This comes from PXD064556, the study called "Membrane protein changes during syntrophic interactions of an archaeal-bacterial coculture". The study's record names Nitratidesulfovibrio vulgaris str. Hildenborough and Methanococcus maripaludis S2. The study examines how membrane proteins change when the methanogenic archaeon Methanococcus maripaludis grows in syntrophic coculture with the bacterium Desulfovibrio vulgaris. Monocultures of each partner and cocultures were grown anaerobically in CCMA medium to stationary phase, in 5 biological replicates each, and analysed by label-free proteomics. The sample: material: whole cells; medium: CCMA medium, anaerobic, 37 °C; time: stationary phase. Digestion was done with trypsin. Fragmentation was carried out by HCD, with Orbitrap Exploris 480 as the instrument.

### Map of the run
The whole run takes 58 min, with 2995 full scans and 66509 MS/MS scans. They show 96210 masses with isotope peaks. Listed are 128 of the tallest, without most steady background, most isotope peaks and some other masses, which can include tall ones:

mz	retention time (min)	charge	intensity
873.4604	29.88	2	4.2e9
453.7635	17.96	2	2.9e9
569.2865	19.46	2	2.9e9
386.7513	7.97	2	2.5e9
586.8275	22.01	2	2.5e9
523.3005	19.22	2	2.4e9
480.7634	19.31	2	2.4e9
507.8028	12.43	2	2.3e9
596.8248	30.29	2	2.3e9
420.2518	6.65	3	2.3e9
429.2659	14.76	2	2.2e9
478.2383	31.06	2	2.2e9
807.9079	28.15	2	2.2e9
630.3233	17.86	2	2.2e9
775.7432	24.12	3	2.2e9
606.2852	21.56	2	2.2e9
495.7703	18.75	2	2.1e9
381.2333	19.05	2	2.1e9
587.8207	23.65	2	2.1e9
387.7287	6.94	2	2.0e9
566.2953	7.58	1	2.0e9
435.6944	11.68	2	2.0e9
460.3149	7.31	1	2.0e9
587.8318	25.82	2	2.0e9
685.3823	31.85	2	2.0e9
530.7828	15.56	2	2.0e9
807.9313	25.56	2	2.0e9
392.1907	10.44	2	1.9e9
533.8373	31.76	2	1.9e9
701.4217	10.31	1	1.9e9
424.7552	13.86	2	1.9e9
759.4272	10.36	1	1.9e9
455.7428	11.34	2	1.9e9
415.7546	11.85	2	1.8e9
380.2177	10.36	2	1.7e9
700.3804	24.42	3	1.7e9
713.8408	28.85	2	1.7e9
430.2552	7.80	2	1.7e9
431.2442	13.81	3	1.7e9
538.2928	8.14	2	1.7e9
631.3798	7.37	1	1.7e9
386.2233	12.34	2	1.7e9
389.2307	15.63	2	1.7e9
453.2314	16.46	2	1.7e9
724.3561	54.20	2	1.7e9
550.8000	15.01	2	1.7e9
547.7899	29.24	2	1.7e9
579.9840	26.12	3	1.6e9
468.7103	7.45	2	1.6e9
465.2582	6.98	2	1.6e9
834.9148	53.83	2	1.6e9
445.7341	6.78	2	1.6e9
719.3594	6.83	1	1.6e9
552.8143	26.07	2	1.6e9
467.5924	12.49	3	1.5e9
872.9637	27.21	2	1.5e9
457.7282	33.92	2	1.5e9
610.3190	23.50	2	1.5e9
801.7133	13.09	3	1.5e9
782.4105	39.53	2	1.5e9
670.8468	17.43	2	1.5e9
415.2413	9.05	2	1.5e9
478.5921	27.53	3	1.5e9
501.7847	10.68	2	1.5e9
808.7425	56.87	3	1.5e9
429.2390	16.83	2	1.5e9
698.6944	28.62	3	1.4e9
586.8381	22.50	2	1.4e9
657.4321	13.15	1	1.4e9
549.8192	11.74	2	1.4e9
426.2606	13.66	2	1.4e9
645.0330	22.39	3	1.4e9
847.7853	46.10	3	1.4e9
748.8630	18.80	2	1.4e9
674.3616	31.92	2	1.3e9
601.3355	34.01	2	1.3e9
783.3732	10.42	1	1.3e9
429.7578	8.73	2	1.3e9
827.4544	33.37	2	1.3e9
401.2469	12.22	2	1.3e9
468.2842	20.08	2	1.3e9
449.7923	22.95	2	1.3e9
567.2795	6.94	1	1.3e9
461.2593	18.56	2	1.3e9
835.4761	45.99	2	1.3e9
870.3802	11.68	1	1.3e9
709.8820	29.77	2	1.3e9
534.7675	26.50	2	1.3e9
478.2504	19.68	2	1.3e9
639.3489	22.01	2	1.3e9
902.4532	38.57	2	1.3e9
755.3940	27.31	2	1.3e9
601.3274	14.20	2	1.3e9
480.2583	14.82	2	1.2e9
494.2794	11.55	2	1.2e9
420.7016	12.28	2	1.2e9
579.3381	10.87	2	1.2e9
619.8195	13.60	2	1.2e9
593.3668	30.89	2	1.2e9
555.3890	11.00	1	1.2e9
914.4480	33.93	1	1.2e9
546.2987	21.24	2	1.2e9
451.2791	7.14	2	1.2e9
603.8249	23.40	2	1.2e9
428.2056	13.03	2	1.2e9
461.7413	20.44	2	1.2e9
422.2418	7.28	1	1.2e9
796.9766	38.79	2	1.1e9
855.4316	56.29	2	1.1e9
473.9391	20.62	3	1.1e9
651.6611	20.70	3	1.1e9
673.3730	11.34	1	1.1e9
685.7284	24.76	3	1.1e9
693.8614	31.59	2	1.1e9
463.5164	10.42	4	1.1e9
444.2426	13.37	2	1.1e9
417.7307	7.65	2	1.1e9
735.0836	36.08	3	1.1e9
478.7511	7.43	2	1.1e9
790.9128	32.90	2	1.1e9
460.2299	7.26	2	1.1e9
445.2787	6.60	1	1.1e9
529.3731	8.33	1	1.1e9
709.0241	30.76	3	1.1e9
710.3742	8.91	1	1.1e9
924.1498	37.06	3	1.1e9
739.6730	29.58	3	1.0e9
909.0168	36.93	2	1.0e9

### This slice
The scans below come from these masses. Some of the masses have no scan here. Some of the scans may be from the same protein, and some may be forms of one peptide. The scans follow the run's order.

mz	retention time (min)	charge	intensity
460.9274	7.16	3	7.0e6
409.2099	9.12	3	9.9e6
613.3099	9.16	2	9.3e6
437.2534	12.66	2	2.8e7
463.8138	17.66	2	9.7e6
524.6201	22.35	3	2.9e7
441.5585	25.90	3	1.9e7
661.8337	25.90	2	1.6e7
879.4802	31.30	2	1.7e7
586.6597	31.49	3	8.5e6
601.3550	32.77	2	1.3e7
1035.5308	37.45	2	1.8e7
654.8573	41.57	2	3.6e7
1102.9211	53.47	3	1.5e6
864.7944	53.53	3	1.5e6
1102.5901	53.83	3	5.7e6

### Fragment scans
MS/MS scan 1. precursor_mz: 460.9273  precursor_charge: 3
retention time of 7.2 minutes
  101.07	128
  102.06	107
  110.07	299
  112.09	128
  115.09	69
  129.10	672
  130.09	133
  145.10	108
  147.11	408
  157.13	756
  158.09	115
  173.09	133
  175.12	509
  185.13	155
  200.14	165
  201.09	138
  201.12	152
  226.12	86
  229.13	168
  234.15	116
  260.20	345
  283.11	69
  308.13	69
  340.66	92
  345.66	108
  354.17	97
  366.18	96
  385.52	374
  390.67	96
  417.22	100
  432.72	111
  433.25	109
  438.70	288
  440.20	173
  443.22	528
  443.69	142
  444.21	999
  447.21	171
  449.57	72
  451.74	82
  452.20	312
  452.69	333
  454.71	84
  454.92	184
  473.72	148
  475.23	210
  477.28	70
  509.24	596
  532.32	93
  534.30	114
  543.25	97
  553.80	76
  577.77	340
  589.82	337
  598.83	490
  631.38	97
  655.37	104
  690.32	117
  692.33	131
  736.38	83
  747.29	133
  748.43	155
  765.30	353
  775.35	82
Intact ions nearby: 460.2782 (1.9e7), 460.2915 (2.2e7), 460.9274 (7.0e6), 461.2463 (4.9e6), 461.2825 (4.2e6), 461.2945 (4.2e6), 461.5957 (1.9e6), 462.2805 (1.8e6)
Peaks accounted for: 147.11 -> y1; 433.25 -> y4; 532.32 -> y5; 631.38 -> y6; 477.28 -> y9^2; 534.30 -> y10^2; 598.83 -> y11^2; 655.37 -> y12^2; 185.13 -> b2; 129.10 -> y1-18; 130.09 -> y1-17; 589.82 -> y11-18^2; 157.13 -> a2; 454.92 -> precursor-18^3; 102.06 -> imm E; 110.07 -> imm H
What it could be:
#1 AIENGKHVVTANK (very high, 99%)
From: Homoserine dehydrogenase (hom, Q72DN9, Nitratidesulfovibrio vulgaris)

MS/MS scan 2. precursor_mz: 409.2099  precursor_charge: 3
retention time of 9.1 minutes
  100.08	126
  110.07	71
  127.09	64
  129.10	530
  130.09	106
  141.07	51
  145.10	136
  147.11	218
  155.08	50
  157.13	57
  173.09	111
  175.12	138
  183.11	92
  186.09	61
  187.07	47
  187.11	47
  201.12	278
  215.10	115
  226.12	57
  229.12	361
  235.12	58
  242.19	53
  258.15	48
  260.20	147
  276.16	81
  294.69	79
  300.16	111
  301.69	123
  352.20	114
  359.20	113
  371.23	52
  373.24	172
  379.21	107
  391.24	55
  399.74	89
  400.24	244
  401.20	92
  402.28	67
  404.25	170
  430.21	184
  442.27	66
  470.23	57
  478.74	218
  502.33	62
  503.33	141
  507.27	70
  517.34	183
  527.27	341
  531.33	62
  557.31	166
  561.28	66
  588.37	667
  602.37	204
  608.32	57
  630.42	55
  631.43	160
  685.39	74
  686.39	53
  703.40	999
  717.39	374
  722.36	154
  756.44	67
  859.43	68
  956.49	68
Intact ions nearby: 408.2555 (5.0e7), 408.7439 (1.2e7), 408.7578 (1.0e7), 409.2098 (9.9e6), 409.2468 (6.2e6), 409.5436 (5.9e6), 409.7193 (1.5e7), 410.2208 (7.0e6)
Peaks accounted for: 175.12 -> y1; 507.27 -> y4; 608.32 -> y5; 722.36 -> y6; 859.43 -> y7; 430.21 -> y7^2; 956.49 -> y8; 478.74 -> y8^2; 527.27 -> y9^2; 173.09 -> b2; 155.08 -> b2-18; 145.10 -> a2; 110.07 -> imm H
What it could be:
#1 ATPPHNTGFQR (very high, 99%)
From: Homoserine dehydrogenase (hom, Q72DN9, Nitratidesulfovibrio vulgaris)

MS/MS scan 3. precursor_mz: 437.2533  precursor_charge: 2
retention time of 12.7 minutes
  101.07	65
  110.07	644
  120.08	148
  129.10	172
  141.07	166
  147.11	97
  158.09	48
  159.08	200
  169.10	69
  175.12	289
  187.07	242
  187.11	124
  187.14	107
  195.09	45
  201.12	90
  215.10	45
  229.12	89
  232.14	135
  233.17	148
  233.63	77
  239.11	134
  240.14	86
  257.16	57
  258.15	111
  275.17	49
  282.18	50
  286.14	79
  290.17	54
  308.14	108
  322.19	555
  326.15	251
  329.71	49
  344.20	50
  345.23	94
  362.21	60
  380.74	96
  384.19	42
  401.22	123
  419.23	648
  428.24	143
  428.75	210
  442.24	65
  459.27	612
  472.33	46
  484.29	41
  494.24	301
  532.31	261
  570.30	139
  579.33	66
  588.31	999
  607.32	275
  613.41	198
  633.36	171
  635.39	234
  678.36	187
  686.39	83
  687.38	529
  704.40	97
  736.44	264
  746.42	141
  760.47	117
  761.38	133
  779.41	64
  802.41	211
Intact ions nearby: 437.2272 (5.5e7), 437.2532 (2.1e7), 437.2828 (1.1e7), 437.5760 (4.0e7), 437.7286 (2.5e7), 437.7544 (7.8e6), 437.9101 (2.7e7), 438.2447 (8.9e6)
Peaks accounted for: 175.12 -> y1; 472.33 -> y4; 635.39 -> y5; 736.44 -> y6; 239.11 -> b2; 158.09 -> y1-17; 110.07 -> imm H
What it could be:
#1 HTYLIAR (moderate, 65%)
From: Homoserine dehydrogenase (hom, Q72DN9, Nitratidesulfovibrio vulgaris), if the peptide is right
Further peaks fit a co-eluting peptide: ADVENLGR, charge 2, m/z 437.23; its peaks: 187.07 -> b2; 232.14 -> y2; 286.14 -> b3; 345.23 -> y3; 459.27 -> y4; 588.31 -> y5; 687.38 -> y6; 802.41 -> y7

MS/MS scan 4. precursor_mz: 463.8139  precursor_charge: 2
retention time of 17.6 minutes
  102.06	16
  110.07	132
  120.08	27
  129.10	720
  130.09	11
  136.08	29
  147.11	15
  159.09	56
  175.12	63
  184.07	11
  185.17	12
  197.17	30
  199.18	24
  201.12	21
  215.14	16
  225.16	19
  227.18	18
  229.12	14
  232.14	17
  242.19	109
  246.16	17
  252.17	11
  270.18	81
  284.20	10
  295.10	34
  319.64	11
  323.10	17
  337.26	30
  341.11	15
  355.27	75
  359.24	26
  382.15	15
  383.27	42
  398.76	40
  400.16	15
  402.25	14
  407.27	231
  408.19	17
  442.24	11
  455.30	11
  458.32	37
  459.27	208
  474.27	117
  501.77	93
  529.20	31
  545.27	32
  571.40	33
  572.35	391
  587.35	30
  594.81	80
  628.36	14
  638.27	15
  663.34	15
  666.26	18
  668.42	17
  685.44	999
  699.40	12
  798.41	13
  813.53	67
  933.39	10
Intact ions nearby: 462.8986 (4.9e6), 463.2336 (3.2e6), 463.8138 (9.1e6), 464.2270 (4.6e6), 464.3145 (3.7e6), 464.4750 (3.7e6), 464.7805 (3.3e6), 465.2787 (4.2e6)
Peaks accounted for: 175.12 -> y1; 402.25 -> y3; 459.27 -> y4; 572.35 -> y5; 685.44 -> y6; 813.53 -> y7; 407.27 -> y7^2; 242.19 -> b2; 355.27 -> b3; 442.24 -> y4-17; 668.42 -> y6-17; 398.76 -> y7-17^2; 225.16 -> b2-17; 337.26 -> b3-18; 455.30 -> precursor-17^2; 199.18 -> LL-28 internal; 227.18 -> LL internal; 284.20 -> LLG internal
What it could be:
#1 IKLLGQVR (very high, 99%)
From: Homoserine dehydrogenase (hom, Q72DN9, Nitratidesulfovibrio vulgaris)

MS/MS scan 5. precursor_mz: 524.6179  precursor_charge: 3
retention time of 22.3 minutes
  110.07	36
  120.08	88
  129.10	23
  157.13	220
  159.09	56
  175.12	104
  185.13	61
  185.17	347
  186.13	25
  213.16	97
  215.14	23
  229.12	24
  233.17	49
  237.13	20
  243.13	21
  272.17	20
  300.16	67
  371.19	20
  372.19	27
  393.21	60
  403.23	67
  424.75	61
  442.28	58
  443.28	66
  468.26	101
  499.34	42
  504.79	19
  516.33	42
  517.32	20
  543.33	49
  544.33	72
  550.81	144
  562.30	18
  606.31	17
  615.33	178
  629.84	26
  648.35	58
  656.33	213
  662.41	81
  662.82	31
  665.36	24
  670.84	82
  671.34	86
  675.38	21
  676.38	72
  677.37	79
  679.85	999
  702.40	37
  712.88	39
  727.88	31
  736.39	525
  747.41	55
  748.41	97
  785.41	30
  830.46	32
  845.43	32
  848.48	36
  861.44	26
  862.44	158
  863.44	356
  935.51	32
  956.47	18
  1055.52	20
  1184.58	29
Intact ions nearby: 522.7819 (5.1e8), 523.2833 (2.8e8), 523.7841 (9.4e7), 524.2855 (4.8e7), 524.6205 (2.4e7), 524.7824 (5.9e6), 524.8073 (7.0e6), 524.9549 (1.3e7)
Peaks accounted for: 175.12 -> y1; 403.23 -> y3; 702.40 -> y5; 830.46 -> y6; 550.81 -> y8^2; 615.33 -> y9^2; 679.85 -> y10^2; 736.39 -> y11^2; 213.16 -> b2; 1055.52 -> b8; 606.31 -> y9-18^2; 670.84 -> y10-18^2; 671.34 -> y10-17^2; 727.88 -> y11-17^2; 185.17 -> a2; 215.14 -> LE-28 internal; 229.12 -> VE internal; 243.13 -> LE internal; 159.09 -> imm W
What it could be:
#1 VLEENRQWIVER via the M+1 peak (very high, 99%)
From: Homoserine dehydrogenase (hom, Q72DN9, Nitratidesulfovibrio vulgaris)

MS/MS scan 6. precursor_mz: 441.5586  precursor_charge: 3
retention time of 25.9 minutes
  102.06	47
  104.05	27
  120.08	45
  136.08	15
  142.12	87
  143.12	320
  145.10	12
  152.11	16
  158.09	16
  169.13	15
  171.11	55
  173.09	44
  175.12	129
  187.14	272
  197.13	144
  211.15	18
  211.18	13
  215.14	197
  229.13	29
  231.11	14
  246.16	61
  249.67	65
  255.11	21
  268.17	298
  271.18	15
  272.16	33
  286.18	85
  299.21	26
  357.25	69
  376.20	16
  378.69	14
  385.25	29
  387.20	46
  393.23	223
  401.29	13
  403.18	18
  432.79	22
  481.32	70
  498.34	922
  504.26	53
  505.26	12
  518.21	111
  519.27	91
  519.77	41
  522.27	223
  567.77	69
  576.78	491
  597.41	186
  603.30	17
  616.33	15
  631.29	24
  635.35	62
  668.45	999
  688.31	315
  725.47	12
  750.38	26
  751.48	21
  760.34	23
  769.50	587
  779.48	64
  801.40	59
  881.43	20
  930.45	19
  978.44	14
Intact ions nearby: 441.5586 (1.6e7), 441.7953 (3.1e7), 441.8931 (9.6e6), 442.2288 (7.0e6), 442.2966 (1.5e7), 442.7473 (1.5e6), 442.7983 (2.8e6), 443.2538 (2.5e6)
Peaks accounted for: 175.12 -> y1; 246.16 -> y2; 393.23 -> y3; 522.27 -> y4; 635.35 -> y5; 750.38 -> y6; 881.43 -> y7; 576.78 -> y9^2; 171.11 -> b2; 688.31 -> b6; 801.40 -> b7; 930.45 -> b8; 158.09 -> y1-17; 229.13 -> y2-17; 376.20 -> y3-17; 504.26 -> y4-18; 567.77 -> y9-18^2; 143.12 -> a2; 403.18 -> DRM internal; 518.21 -> DRMD internal; 102.06 -> imm E; 104.05 -> imm M; 120.08 -> imm F
What it could be:
#1 GIDRMDIEFAR (very high, 99%)
From: Homoserine dehydrogenase (hom, Q72DN9, Nitratidesulfovibrio vulgaris)
Further peaks fit a co-eluting peptide: ITAVPILR, charge 2, m/z 441.80; its peaks: 215.14 -> b2; 286.18 -> b3; 385.25 -> b4; 401.29 -> y3; 498.34 -> y4; 597.41 -> y5; 668.45 -> y6; 769.50 -> y7

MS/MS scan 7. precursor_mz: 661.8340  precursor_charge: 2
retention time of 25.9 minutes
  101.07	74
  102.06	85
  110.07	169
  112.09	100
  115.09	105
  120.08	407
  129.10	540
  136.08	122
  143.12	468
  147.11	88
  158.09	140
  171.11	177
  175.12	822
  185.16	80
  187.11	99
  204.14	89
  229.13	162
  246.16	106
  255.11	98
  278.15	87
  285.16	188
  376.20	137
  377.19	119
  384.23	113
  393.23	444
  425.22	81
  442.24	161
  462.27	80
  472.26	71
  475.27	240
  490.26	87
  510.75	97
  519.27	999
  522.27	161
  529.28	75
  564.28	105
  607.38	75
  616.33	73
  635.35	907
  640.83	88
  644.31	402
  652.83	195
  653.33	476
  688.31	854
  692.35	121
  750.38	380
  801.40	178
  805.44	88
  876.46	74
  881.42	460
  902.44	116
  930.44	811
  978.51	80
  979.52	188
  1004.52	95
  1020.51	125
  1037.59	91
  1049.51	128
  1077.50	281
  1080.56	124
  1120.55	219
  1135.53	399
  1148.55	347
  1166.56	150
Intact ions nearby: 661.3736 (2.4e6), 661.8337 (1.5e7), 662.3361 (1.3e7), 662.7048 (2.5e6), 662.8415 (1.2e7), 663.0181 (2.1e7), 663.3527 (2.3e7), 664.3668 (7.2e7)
Same neutral mass as scan 6, at another charge and at about the same time. Recurring here: scan 6's b8, y1, y2, y3, y4, y5, y6 and y7.
Peaks accounted for: 175.12 -> y1; 246.16 -> y2; 393.23 -> y3; 522.27 -> y4; 635.35 -> y5; 750.38 -> y6; 881.42 -> y7; 519.27 -> y8^2; 171.11 -> b2; 442.24 -> b4; 688.31 -> b6; 801.40 -> b7; 930.44 -> b8; 1077.50 -> b9; 1148.55 -> b10; 158.09 -> y1-17; 229.13 -> y2-17; 376.20 -> y3-17; 1020.51 -> y8-17; 510.75 -> y8-17^2; 1135.53 -> y9-17; 425.22 -> b4-17; 143.12 -> a2; 902.44 -> a8; 1049.51 -> a9; 1120.55 -> a10; 652.83 -> precursor-18^2; 653.33 -> precursor-17^2; 102.06 -> imm E; 112.09 -> imm R-17; 120.08 -> imm F
What it could be:
#1 GIDRMDIEFAR (very high, 99%)
From: Homoserine dehydrogenase (hom, Q72DN9, Nitratidesulfovibrio vulgaris)

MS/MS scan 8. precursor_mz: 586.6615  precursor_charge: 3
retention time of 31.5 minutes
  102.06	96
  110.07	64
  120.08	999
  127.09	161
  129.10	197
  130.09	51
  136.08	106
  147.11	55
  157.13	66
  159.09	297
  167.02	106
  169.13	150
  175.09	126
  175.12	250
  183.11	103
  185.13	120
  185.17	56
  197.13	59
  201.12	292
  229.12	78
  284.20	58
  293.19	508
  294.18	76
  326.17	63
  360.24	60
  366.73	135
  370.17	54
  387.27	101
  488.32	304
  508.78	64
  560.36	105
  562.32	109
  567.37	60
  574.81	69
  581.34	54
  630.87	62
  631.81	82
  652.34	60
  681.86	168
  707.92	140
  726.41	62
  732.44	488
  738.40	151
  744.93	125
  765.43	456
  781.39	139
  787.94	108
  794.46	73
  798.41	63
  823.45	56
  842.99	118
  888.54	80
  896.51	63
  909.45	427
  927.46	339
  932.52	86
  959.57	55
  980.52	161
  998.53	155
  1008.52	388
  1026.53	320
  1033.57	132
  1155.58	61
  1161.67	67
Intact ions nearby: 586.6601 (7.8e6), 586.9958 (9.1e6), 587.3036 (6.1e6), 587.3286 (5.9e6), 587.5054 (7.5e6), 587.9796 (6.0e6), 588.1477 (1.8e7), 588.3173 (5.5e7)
Peaks accounted for: 175.12 -> y1; 387.27 -> y3; 488.32 -> y4; 293.19 -> y5^2; 732.44 -> y6; 366.73 -> y6^2; 888.54 -> y8; 959.57 -> y9; 707.92 -> y13^2; 765.43 -> y14^2; 229.12 -> b2; 927.46 -> b9; 1026.53 -> b10; 567.37 -> y5-18; 652.34 -> b6-18; 781.39 -> b7-18; 909.45 -> b9-18; 1008.52 -> b10-18; 1155.58 -> b11-18; 102.06 -> a1; 201.12 -> a2; 998.53 -> a10; 120.08 -> imm F
What it could be:
#1 EVDGRLEAGVFPTLVR (very high, 99%)
From: Homoserine dehydrogenase (hom, Q72DN9, Nitratidesulfovibrio vulgaris)
Further peaks fit a co-eluting peptide: AMEAHFDTTGWPVEVVKTGDSISIGKR, charge 5, m/z 587.10; its peaks: 360.24 -> y3; 560.36 -> y5; 932.52 -> y9; 1033.57 -> y10; 1161.67 -> y11

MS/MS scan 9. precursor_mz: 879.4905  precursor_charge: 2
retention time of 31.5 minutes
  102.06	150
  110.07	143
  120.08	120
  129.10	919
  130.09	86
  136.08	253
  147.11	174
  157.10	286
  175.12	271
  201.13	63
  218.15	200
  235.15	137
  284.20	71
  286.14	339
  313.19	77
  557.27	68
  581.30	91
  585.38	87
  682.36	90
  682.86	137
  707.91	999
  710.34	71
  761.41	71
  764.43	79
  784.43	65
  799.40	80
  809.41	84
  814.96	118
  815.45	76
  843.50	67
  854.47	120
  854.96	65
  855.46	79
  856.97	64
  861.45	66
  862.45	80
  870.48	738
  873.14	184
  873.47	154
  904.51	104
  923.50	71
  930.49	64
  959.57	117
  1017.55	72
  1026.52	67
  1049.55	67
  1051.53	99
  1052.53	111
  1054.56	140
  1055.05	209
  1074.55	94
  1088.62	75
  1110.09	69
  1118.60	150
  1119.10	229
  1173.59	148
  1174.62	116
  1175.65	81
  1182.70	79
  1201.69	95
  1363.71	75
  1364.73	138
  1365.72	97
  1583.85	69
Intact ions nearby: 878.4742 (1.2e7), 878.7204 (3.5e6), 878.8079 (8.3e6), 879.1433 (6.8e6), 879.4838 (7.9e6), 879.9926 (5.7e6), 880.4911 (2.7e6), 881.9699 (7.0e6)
Same neutral mass as scan 8, in a different charge state and at about the same time. The peaks in common include that scan's b10, y1, y9 and y13^2.
Peaks accounted for: 175.12 -> y1; 585.38 -> y5; 959.57 -> y9; 1088.62 -> y10; 1201.69 -> y11; 707.91 -> y13^2; 814.96 -> y15^2; 557.27 -> b5; 799.40 -> b7; 1026.52 -> b10; 1173.59 -> b11; 1583.85 -> b15; 102.06 -> a1; 201.13 -> a2; 870.48 -> precursor-18^2; 120.08 -> imm F
What it could be:
#1 EVDGRLEAGVFPTLVR (very high, 99%)
From: Homoserine dehydrogenase (hom, Q72DN9, Nitratidesulfovibrio vulgaris)
Further peaks fit a co-eluting peptide: GVEIKTEILEGTPSKEIVEYAEAK, charge 3, m/z 878.47; its peaks: 147.11 -> y1; 157.10 -> b2; 218.15 -> y2; 286.14 -> b3; 581.30 -> y5; 710.34 -> y6; 809.41 -> y7; 1051.53 -> y9; 1363.71 -> y12

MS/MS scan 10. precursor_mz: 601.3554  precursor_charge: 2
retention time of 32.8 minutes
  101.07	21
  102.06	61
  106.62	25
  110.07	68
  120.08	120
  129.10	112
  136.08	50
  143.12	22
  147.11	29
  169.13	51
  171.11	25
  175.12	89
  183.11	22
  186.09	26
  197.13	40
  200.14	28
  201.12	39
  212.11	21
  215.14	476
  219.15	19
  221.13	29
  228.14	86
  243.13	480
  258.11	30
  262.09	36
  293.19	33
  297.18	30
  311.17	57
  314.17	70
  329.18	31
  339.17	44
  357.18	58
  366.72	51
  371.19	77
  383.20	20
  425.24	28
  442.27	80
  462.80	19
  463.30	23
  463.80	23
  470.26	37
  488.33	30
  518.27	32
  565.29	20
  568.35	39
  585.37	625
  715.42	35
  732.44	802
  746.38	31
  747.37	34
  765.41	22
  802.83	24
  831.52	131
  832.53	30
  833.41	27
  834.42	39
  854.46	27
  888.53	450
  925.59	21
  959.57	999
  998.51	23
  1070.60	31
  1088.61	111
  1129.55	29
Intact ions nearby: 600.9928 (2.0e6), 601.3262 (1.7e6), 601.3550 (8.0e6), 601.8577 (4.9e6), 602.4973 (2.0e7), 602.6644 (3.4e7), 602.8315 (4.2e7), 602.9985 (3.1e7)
Against scan 8, the neutral mass is about 556.27 Da lighter. The peaks in common include that scan's y1, y4, y5^2, y6, y6^2, y8 and y9. Moved by the same mass: scan 8's b9 to 371.19 (b4 here), b10 to 470.26 (b5 here).
Peaks accounted for: 175.12 -> y1; 488.33 -> y4; 585.37 -> y5; 293.19 -> y5^2; 732.44 -> y6; 366.72 -> y6^2; 831.52 -> y7; 888.53 -> y8; 959.57 -> y9; 1088.61 -> y10; 243.13 -> b2; 314.17 -> b3; 371.19 -> b4; 470.26 -> b5; 568.35 -> y5-17; 715.42 -> y6-17; 1070.60 -> y10-18; 215.14 -> a2; 442.27 -> a5; 228.14 -> AGV internal; 258.11 -> EAG internal; 357.18 -> EAGV internal; 102.06 -> imm E; 120.08 -> imm F
What it could be:
#1 LEAGVFPTLVR (very high, 99%)
From: Homoserine dehydrogenase (hom, Q72DN9, Nitratidesulfovibrio vulgaris)

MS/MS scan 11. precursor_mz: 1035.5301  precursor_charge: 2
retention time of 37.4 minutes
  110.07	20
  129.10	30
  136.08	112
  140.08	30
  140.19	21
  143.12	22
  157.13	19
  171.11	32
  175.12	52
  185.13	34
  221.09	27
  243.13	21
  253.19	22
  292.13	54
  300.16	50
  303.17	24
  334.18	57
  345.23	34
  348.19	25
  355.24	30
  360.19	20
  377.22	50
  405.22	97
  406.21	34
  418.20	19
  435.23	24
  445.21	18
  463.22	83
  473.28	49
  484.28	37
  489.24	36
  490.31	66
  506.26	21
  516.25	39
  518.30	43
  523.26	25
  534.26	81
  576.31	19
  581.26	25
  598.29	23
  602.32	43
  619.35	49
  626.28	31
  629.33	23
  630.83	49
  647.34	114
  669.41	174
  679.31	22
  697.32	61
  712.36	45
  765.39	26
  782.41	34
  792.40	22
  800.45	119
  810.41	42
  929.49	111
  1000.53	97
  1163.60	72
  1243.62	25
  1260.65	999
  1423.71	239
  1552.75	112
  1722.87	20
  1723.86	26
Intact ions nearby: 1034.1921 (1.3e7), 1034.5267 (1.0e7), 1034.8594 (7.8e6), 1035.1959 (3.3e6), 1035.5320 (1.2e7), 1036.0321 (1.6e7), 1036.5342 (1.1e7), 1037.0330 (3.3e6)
Peaks accounted for: 175.12 -> y1; 345.23 -> y3; 473.28 -> y4; 669.41 -> y6; 800.45 -> y7; 929.49 -> y8; 1000.53 -> y9; 1163.60 -> y10; 1260.65 -> y11; 630.83 -> y11^2; 1423.71 -> y12; 712.36 -> y12^2; 1552.75 -> y13; 1722.87 -> y15; 185.13 -> b2; 348.19 -> b3; 405.22 -> b4; 518.30 -> b5; 647.34 -> b6; 810.41 -> b7; 1243.62 -> y11-17; 629.33 -> b6-18; 792.40 -> b7-18; 157.13 -> a2; 377.22 -> a4; 490.31 -> a5; 619.35 -> a6; 782.41 -> a7; 143.12 -> GL-28 internal; 171.11 -> GL internal; 221.09 -> YG internal; 243.13 -> LE internal; 292.13 -> AYG internal; 300.16 -> GLE internal; 334.18 -> YGL internal; 463.22 -> YGLE internal; 136.08 -> imm Y; 1723.86 -> y15+i
What it could be:
#1 LAYGLEYPYAEMPVQGIR (very high, 99%)
From: Homoserine dehydrogenase (hom, Q72DN9, Nitratidesulfovibrio vulgaris)

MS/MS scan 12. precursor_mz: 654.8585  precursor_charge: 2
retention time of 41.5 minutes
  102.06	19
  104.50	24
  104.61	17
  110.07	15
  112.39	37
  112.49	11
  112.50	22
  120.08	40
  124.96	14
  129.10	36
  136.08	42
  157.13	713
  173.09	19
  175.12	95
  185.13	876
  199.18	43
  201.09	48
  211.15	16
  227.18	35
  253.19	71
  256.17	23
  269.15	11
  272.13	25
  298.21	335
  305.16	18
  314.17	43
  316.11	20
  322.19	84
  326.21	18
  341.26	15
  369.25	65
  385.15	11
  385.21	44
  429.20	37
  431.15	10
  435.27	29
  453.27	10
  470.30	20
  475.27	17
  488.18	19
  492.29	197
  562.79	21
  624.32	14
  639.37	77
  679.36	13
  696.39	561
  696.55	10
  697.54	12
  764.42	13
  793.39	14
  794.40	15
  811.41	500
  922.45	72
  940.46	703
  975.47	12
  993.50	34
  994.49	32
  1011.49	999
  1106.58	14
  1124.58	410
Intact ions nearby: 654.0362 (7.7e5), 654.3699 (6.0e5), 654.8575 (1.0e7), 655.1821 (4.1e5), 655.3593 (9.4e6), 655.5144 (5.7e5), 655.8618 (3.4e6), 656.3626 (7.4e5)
Peaks accounted for: 175.12 -> y1; 322.19 -> y2; 435.27 -> y3; 492.29 -> y4; 639.37 -> y5; 696.39 -> y6; 811.41 -> y7; 940.46 -> y8; 1011.49 -> y9; 1124.58 -> y10; 562.79 -> y10^2; 185.13 -> b2; 298.21 -> b3; 369.25 -> b4; 305.16 -> y2-17; 475.27 -> y4-17; 679.36 -> y6-17; 922.45 -> y8-18; 1106.58 -> y10-18; 157.13 -> a2; 341.26 -> a4; 173.09 -> AE-28 internal; 199.18 -> LL-28 internal; 201.09 -> AE internal; 227.18 -> LL internal; 314.17 -> LAE internal; 316.11 -> AED internal; 429.20 -> LAED internal; 102.06 -> imm E; 120.08 -> imm F
What it could be:
#1 ALLAEDGFGLFR (very high, 99%)
From: Homoserine dehydrogenase (hom, Q72DN9, Nitratidesulfovibrio vulgaris)

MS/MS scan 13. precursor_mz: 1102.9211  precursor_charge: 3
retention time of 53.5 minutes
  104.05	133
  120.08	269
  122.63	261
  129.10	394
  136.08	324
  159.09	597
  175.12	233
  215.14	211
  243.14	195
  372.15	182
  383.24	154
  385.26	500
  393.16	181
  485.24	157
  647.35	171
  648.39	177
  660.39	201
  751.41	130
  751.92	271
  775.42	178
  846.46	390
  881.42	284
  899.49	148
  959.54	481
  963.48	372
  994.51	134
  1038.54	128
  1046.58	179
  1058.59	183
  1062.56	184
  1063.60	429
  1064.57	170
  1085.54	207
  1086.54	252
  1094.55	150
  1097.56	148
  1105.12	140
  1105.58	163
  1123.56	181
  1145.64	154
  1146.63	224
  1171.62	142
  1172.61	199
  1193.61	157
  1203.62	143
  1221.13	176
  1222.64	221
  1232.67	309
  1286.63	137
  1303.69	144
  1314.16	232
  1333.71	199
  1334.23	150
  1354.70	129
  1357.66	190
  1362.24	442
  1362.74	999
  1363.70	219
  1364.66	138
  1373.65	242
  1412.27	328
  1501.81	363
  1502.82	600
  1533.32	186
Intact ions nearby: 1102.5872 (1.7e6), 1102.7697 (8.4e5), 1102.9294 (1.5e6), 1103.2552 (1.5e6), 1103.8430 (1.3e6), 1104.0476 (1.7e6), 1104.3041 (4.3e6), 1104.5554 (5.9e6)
Peaks accounted for: 175.12 -> y1; 660.39 -> y6; 775.42 -> y7; 846.46 -> y8; 959.54 -> y9; 1058.59 -> y10; 1145.64 -> y11; 1232.67 -> y12; 1303.69 -> y13; 1501.81 -> y15; 751.41 -> y15^2; 1105.58 -> y23^2; 1333.71 -> y27^2; 1362.24 -> y28^2; 243.14 -> b2; 485.24 -> b5; 1222.64 -> b26-17^2; 215.14 -> a2; 372.15 -> EGNA internal; 104.05 -> imm M; 120.08 -> imm F; 1362.74 -> y28^2+i; 1502.82 -> y15+i
What it could be:
#1 IEGNAVGPVFLHGQ(deam)GAGSLPTASSVLADLMAVAR (moderate, 75%)
From: Homoserine dehydrogenase (hom, Q72DN9, Nitratidesulfovibrio vulgaris), if the peptide is right

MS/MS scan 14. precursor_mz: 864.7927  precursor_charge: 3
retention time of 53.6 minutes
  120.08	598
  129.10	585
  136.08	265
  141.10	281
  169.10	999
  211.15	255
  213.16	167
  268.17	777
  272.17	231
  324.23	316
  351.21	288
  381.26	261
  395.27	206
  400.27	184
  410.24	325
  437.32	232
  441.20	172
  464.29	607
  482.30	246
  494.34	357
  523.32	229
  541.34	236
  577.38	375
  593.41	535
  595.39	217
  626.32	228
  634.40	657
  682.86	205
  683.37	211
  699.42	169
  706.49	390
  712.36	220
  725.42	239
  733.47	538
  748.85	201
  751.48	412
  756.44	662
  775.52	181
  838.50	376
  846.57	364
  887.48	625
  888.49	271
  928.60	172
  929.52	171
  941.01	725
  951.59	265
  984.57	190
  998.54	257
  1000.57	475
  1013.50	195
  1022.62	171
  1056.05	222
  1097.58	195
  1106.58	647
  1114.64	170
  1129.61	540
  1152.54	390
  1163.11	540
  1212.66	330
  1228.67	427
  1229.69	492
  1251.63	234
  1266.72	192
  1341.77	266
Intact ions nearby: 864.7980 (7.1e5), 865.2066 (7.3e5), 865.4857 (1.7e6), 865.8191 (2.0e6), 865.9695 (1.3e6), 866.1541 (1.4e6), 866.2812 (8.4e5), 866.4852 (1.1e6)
Peaks accounted for: 272.17 -> y2; 400.27 -> y3; 699.42 -> y6; 756.44 -> y7; 887.48 -> y8; 1000.57 -> y9; 1129.61 -> y10; 1228.67 -> y11; 1341.77 -> y12; 941.01 -> y17^2; 998.54 -> y18^2; 1056.05 -> y19^2; 1106.58 -> y20^2; 1163.11 -> y21^2; 1212.66 -> y22^2; 169.10 -> b2; 268.17 -> b3; 381.26 -> b4; 482.30 -> b5; 712.36 -> b7; 1152.54 -> b11; 1251.63 -> b12; 1097.58 -> y20-18^2; 464.29 -> b5-18; 141.10 -> a2; 213.16 -> VL internal; 441.20 -> DPEV internal
What it could be:
#1 PAVLTDDPEVDVLVELMGGIEKPR (very high, 99%)
From: Homoserine dehydrogenase (hom, Q72DN9, Nitratidesulfovibrio vulgaris)

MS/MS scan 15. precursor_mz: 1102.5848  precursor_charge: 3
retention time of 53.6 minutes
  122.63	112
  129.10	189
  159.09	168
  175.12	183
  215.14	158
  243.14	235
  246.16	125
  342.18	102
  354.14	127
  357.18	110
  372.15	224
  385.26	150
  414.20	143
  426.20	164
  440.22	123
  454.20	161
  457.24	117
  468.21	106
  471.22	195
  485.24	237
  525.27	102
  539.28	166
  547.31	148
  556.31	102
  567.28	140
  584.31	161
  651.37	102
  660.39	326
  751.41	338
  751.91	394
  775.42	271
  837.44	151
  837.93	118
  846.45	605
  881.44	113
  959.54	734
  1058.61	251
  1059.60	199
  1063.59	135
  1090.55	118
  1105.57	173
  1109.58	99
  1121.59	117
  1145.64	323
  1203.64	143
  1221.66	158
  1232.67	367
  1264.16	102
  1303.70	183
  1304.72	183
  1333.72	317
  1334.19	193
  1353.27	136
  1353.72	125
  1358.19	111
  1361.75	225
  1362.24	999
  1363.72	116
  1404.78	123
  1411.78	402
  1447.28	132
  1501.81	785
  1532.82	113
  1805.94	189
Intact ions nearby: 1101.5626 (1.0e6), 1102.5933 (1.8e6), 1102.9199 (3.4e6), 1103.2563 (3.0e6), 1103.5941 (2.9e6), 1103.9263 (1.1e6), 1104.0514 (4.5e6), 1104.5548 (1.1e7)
Peaks accounted for: 175.12 -> y1; 246.16 -> y2; 547.31 -> y5; 660.39 -> y6; 775.42 -> y7; 846.45 -> y8; 959.54 -> y9; 1058.61 -> y10; 1145.64 -> y11; 1232.67 -> y12; 1303.70 -> y13; 1404.78 -> y14; 1501.81 -> y15; 751.41 -> y15^2; 1361.75 -> y28^2; 243.14 -> b2; 414.20 -> b4; 485.24 -> b5; 584.31 -> b6; 837.44 -> b9; 468.21 -> b5-17; 567.28 -> b6-17; 837.93 -> b18-17^2; 1221.66 -> b26-18^2; 215.14 -> a2; 457.24 -> a5; 556.31 -> a6; 342.18 -> GNAV internal; 357.18 -> PTAS internal; 372.15 -> EGNA internal; 651.37 -> PVFLHG internal; 751.91 -> y15^2+i
What it could be:
#1 IEGNAVGPVFLHGQGAGSLPTASSVLADLMAVAR (very high, 99%)
From: Homoserine dehydrogenase (hom, Q72DN9, Nitratidesulfovibrio vulgaris)

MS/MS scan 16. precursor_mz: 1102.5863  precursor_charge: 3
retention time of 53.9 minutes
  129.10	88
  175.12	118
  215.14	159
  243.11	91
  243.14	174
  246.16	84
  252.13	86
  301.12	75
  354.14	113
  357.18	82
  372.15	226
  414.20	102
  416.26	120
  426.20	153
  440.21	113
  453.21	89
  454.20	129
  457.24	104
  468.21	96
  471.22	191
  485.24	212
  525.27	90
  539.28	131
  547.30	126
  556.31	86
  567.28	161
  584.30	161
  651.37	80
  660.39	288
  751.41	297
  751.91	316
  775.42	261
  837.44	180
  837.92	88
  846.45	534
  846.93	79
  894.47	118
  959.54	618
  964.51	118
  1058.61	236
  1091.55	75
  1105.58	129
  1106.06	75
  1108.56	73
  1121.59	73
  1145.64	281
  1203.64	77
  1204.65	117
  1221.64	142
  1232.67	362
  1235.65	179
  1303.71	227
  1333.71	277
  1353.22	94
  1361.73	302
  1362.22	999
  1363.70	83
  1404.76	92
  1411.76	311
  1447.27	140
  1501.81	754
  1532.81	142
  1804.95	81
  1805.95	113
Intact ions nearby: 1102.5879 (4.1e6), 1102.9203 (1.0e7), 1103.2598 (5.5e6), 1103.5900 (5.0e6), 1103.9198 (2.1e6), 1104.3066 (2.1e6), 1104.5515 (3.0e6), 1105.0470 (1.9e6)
The same precursor as scan 15 and at about the same time. Shared peaks include scan 15's y10, y11, y12, y13, y14, y15, y15^2 and y28^2.
Peaks accounted for: 175.12 -> y1; 246.16 -> y2; 416.26 -> y4; 547.30 -> y5; 660.39 -> y6; 775.42 -> y7; 846.45 -> y8; 959.54 -> y9; 1058.61 -> y10; 1145.64 -> y11; 1232.67 -> y12; 1303.71 -> y13; 1404.76 -> y14; 1501.81 -> y15; 751.41 -> y15^2; 1361.73 -> y28^2; 243.14 -> b2; 414.20 -> b4; 485.24 -> b5; 584.30 -> b6; 1804.95 -> b19; 1353.22 -> y28-17^2; 468.21 -> b5-17; 567.28 -> b6-17; 837.92 -> b18-17^2; 894.47 -> b19-17^2; 1221.64 -> b26-18^2; 215.14 -> a2; 457.24 -> a5; 556.31 -> a6; 243.11 -> GNA internal; 301.12 -> EGN internal; 357.18 -> PTAS internal; 372.15 -> EGNA internal; 651.37 -> PVFLHG internal; 751.91 -> y15^2+i; 1805.95 -> b19+i
What it could be:
#1 IEGNAVGPVFLHGQGAGSLPTASSVLADLMAVAR (very high, 99%)
From: Homoserine dehydrogenase (hom, Q72DN9, Nitratidesulfovibrio vulgaris)

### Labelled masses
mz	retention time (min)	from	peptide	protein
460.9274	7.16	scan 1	AIENGKHVVTANK	hom
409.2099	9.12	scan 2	ATPPHNTGFQR	hom
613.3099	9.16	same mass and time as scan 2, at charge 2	ATPPHNTGFQR	hom
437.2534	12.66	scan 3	HTYLIAR (uncertain)	hom, if the peptide is right
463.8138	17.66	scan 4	IKLLGQVR	hom
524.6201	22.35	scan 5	VLEENRQWIVER via the M+1 peak	hom
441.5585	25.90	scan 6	GIDRMDIEFAR	hom
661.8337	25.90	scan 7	GIDRMDIEFAR	hom
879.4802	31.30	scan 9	EVDGRLEAGVFPTLVR	hom
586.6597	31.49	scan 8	EVDGRLEAGVFPTLVR	hom
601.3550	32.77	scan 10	LEAGVFPTLVR	hom
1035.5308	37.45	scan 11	LAYGLEYPYAEMPVQGIR	hom
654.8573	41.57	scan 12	ALLAEDGFGLFR	hom
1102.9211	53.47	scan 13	IEGNAVGPVFLHGQ(deam)GAGSLPTASSVLADLMAVAR (uncertain)	hom, if the peptide is right
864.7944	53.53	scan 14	PAVLTDDPEVDVLVELMGGIEKPR	hom
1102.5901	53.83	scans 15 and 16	IEGNAVGPVFLHGQGAGSLPTASSVLADLMAVAR	hom

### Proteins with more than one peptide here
- Scans 1, 2, 4, 5, 6, 7, 8, 9, 10, 11, 12, 14, 15 and 16: 11 peptides of Homoserine dehydrogenase (hom, Q72DN9, Nitratidesulfovibrio vulgaris). These scans cover residues 21-32, 63-86, 92-116, 211-239, 245-268 and 285-329 of its 424 residues. Scans 3 and 13 may belong here too.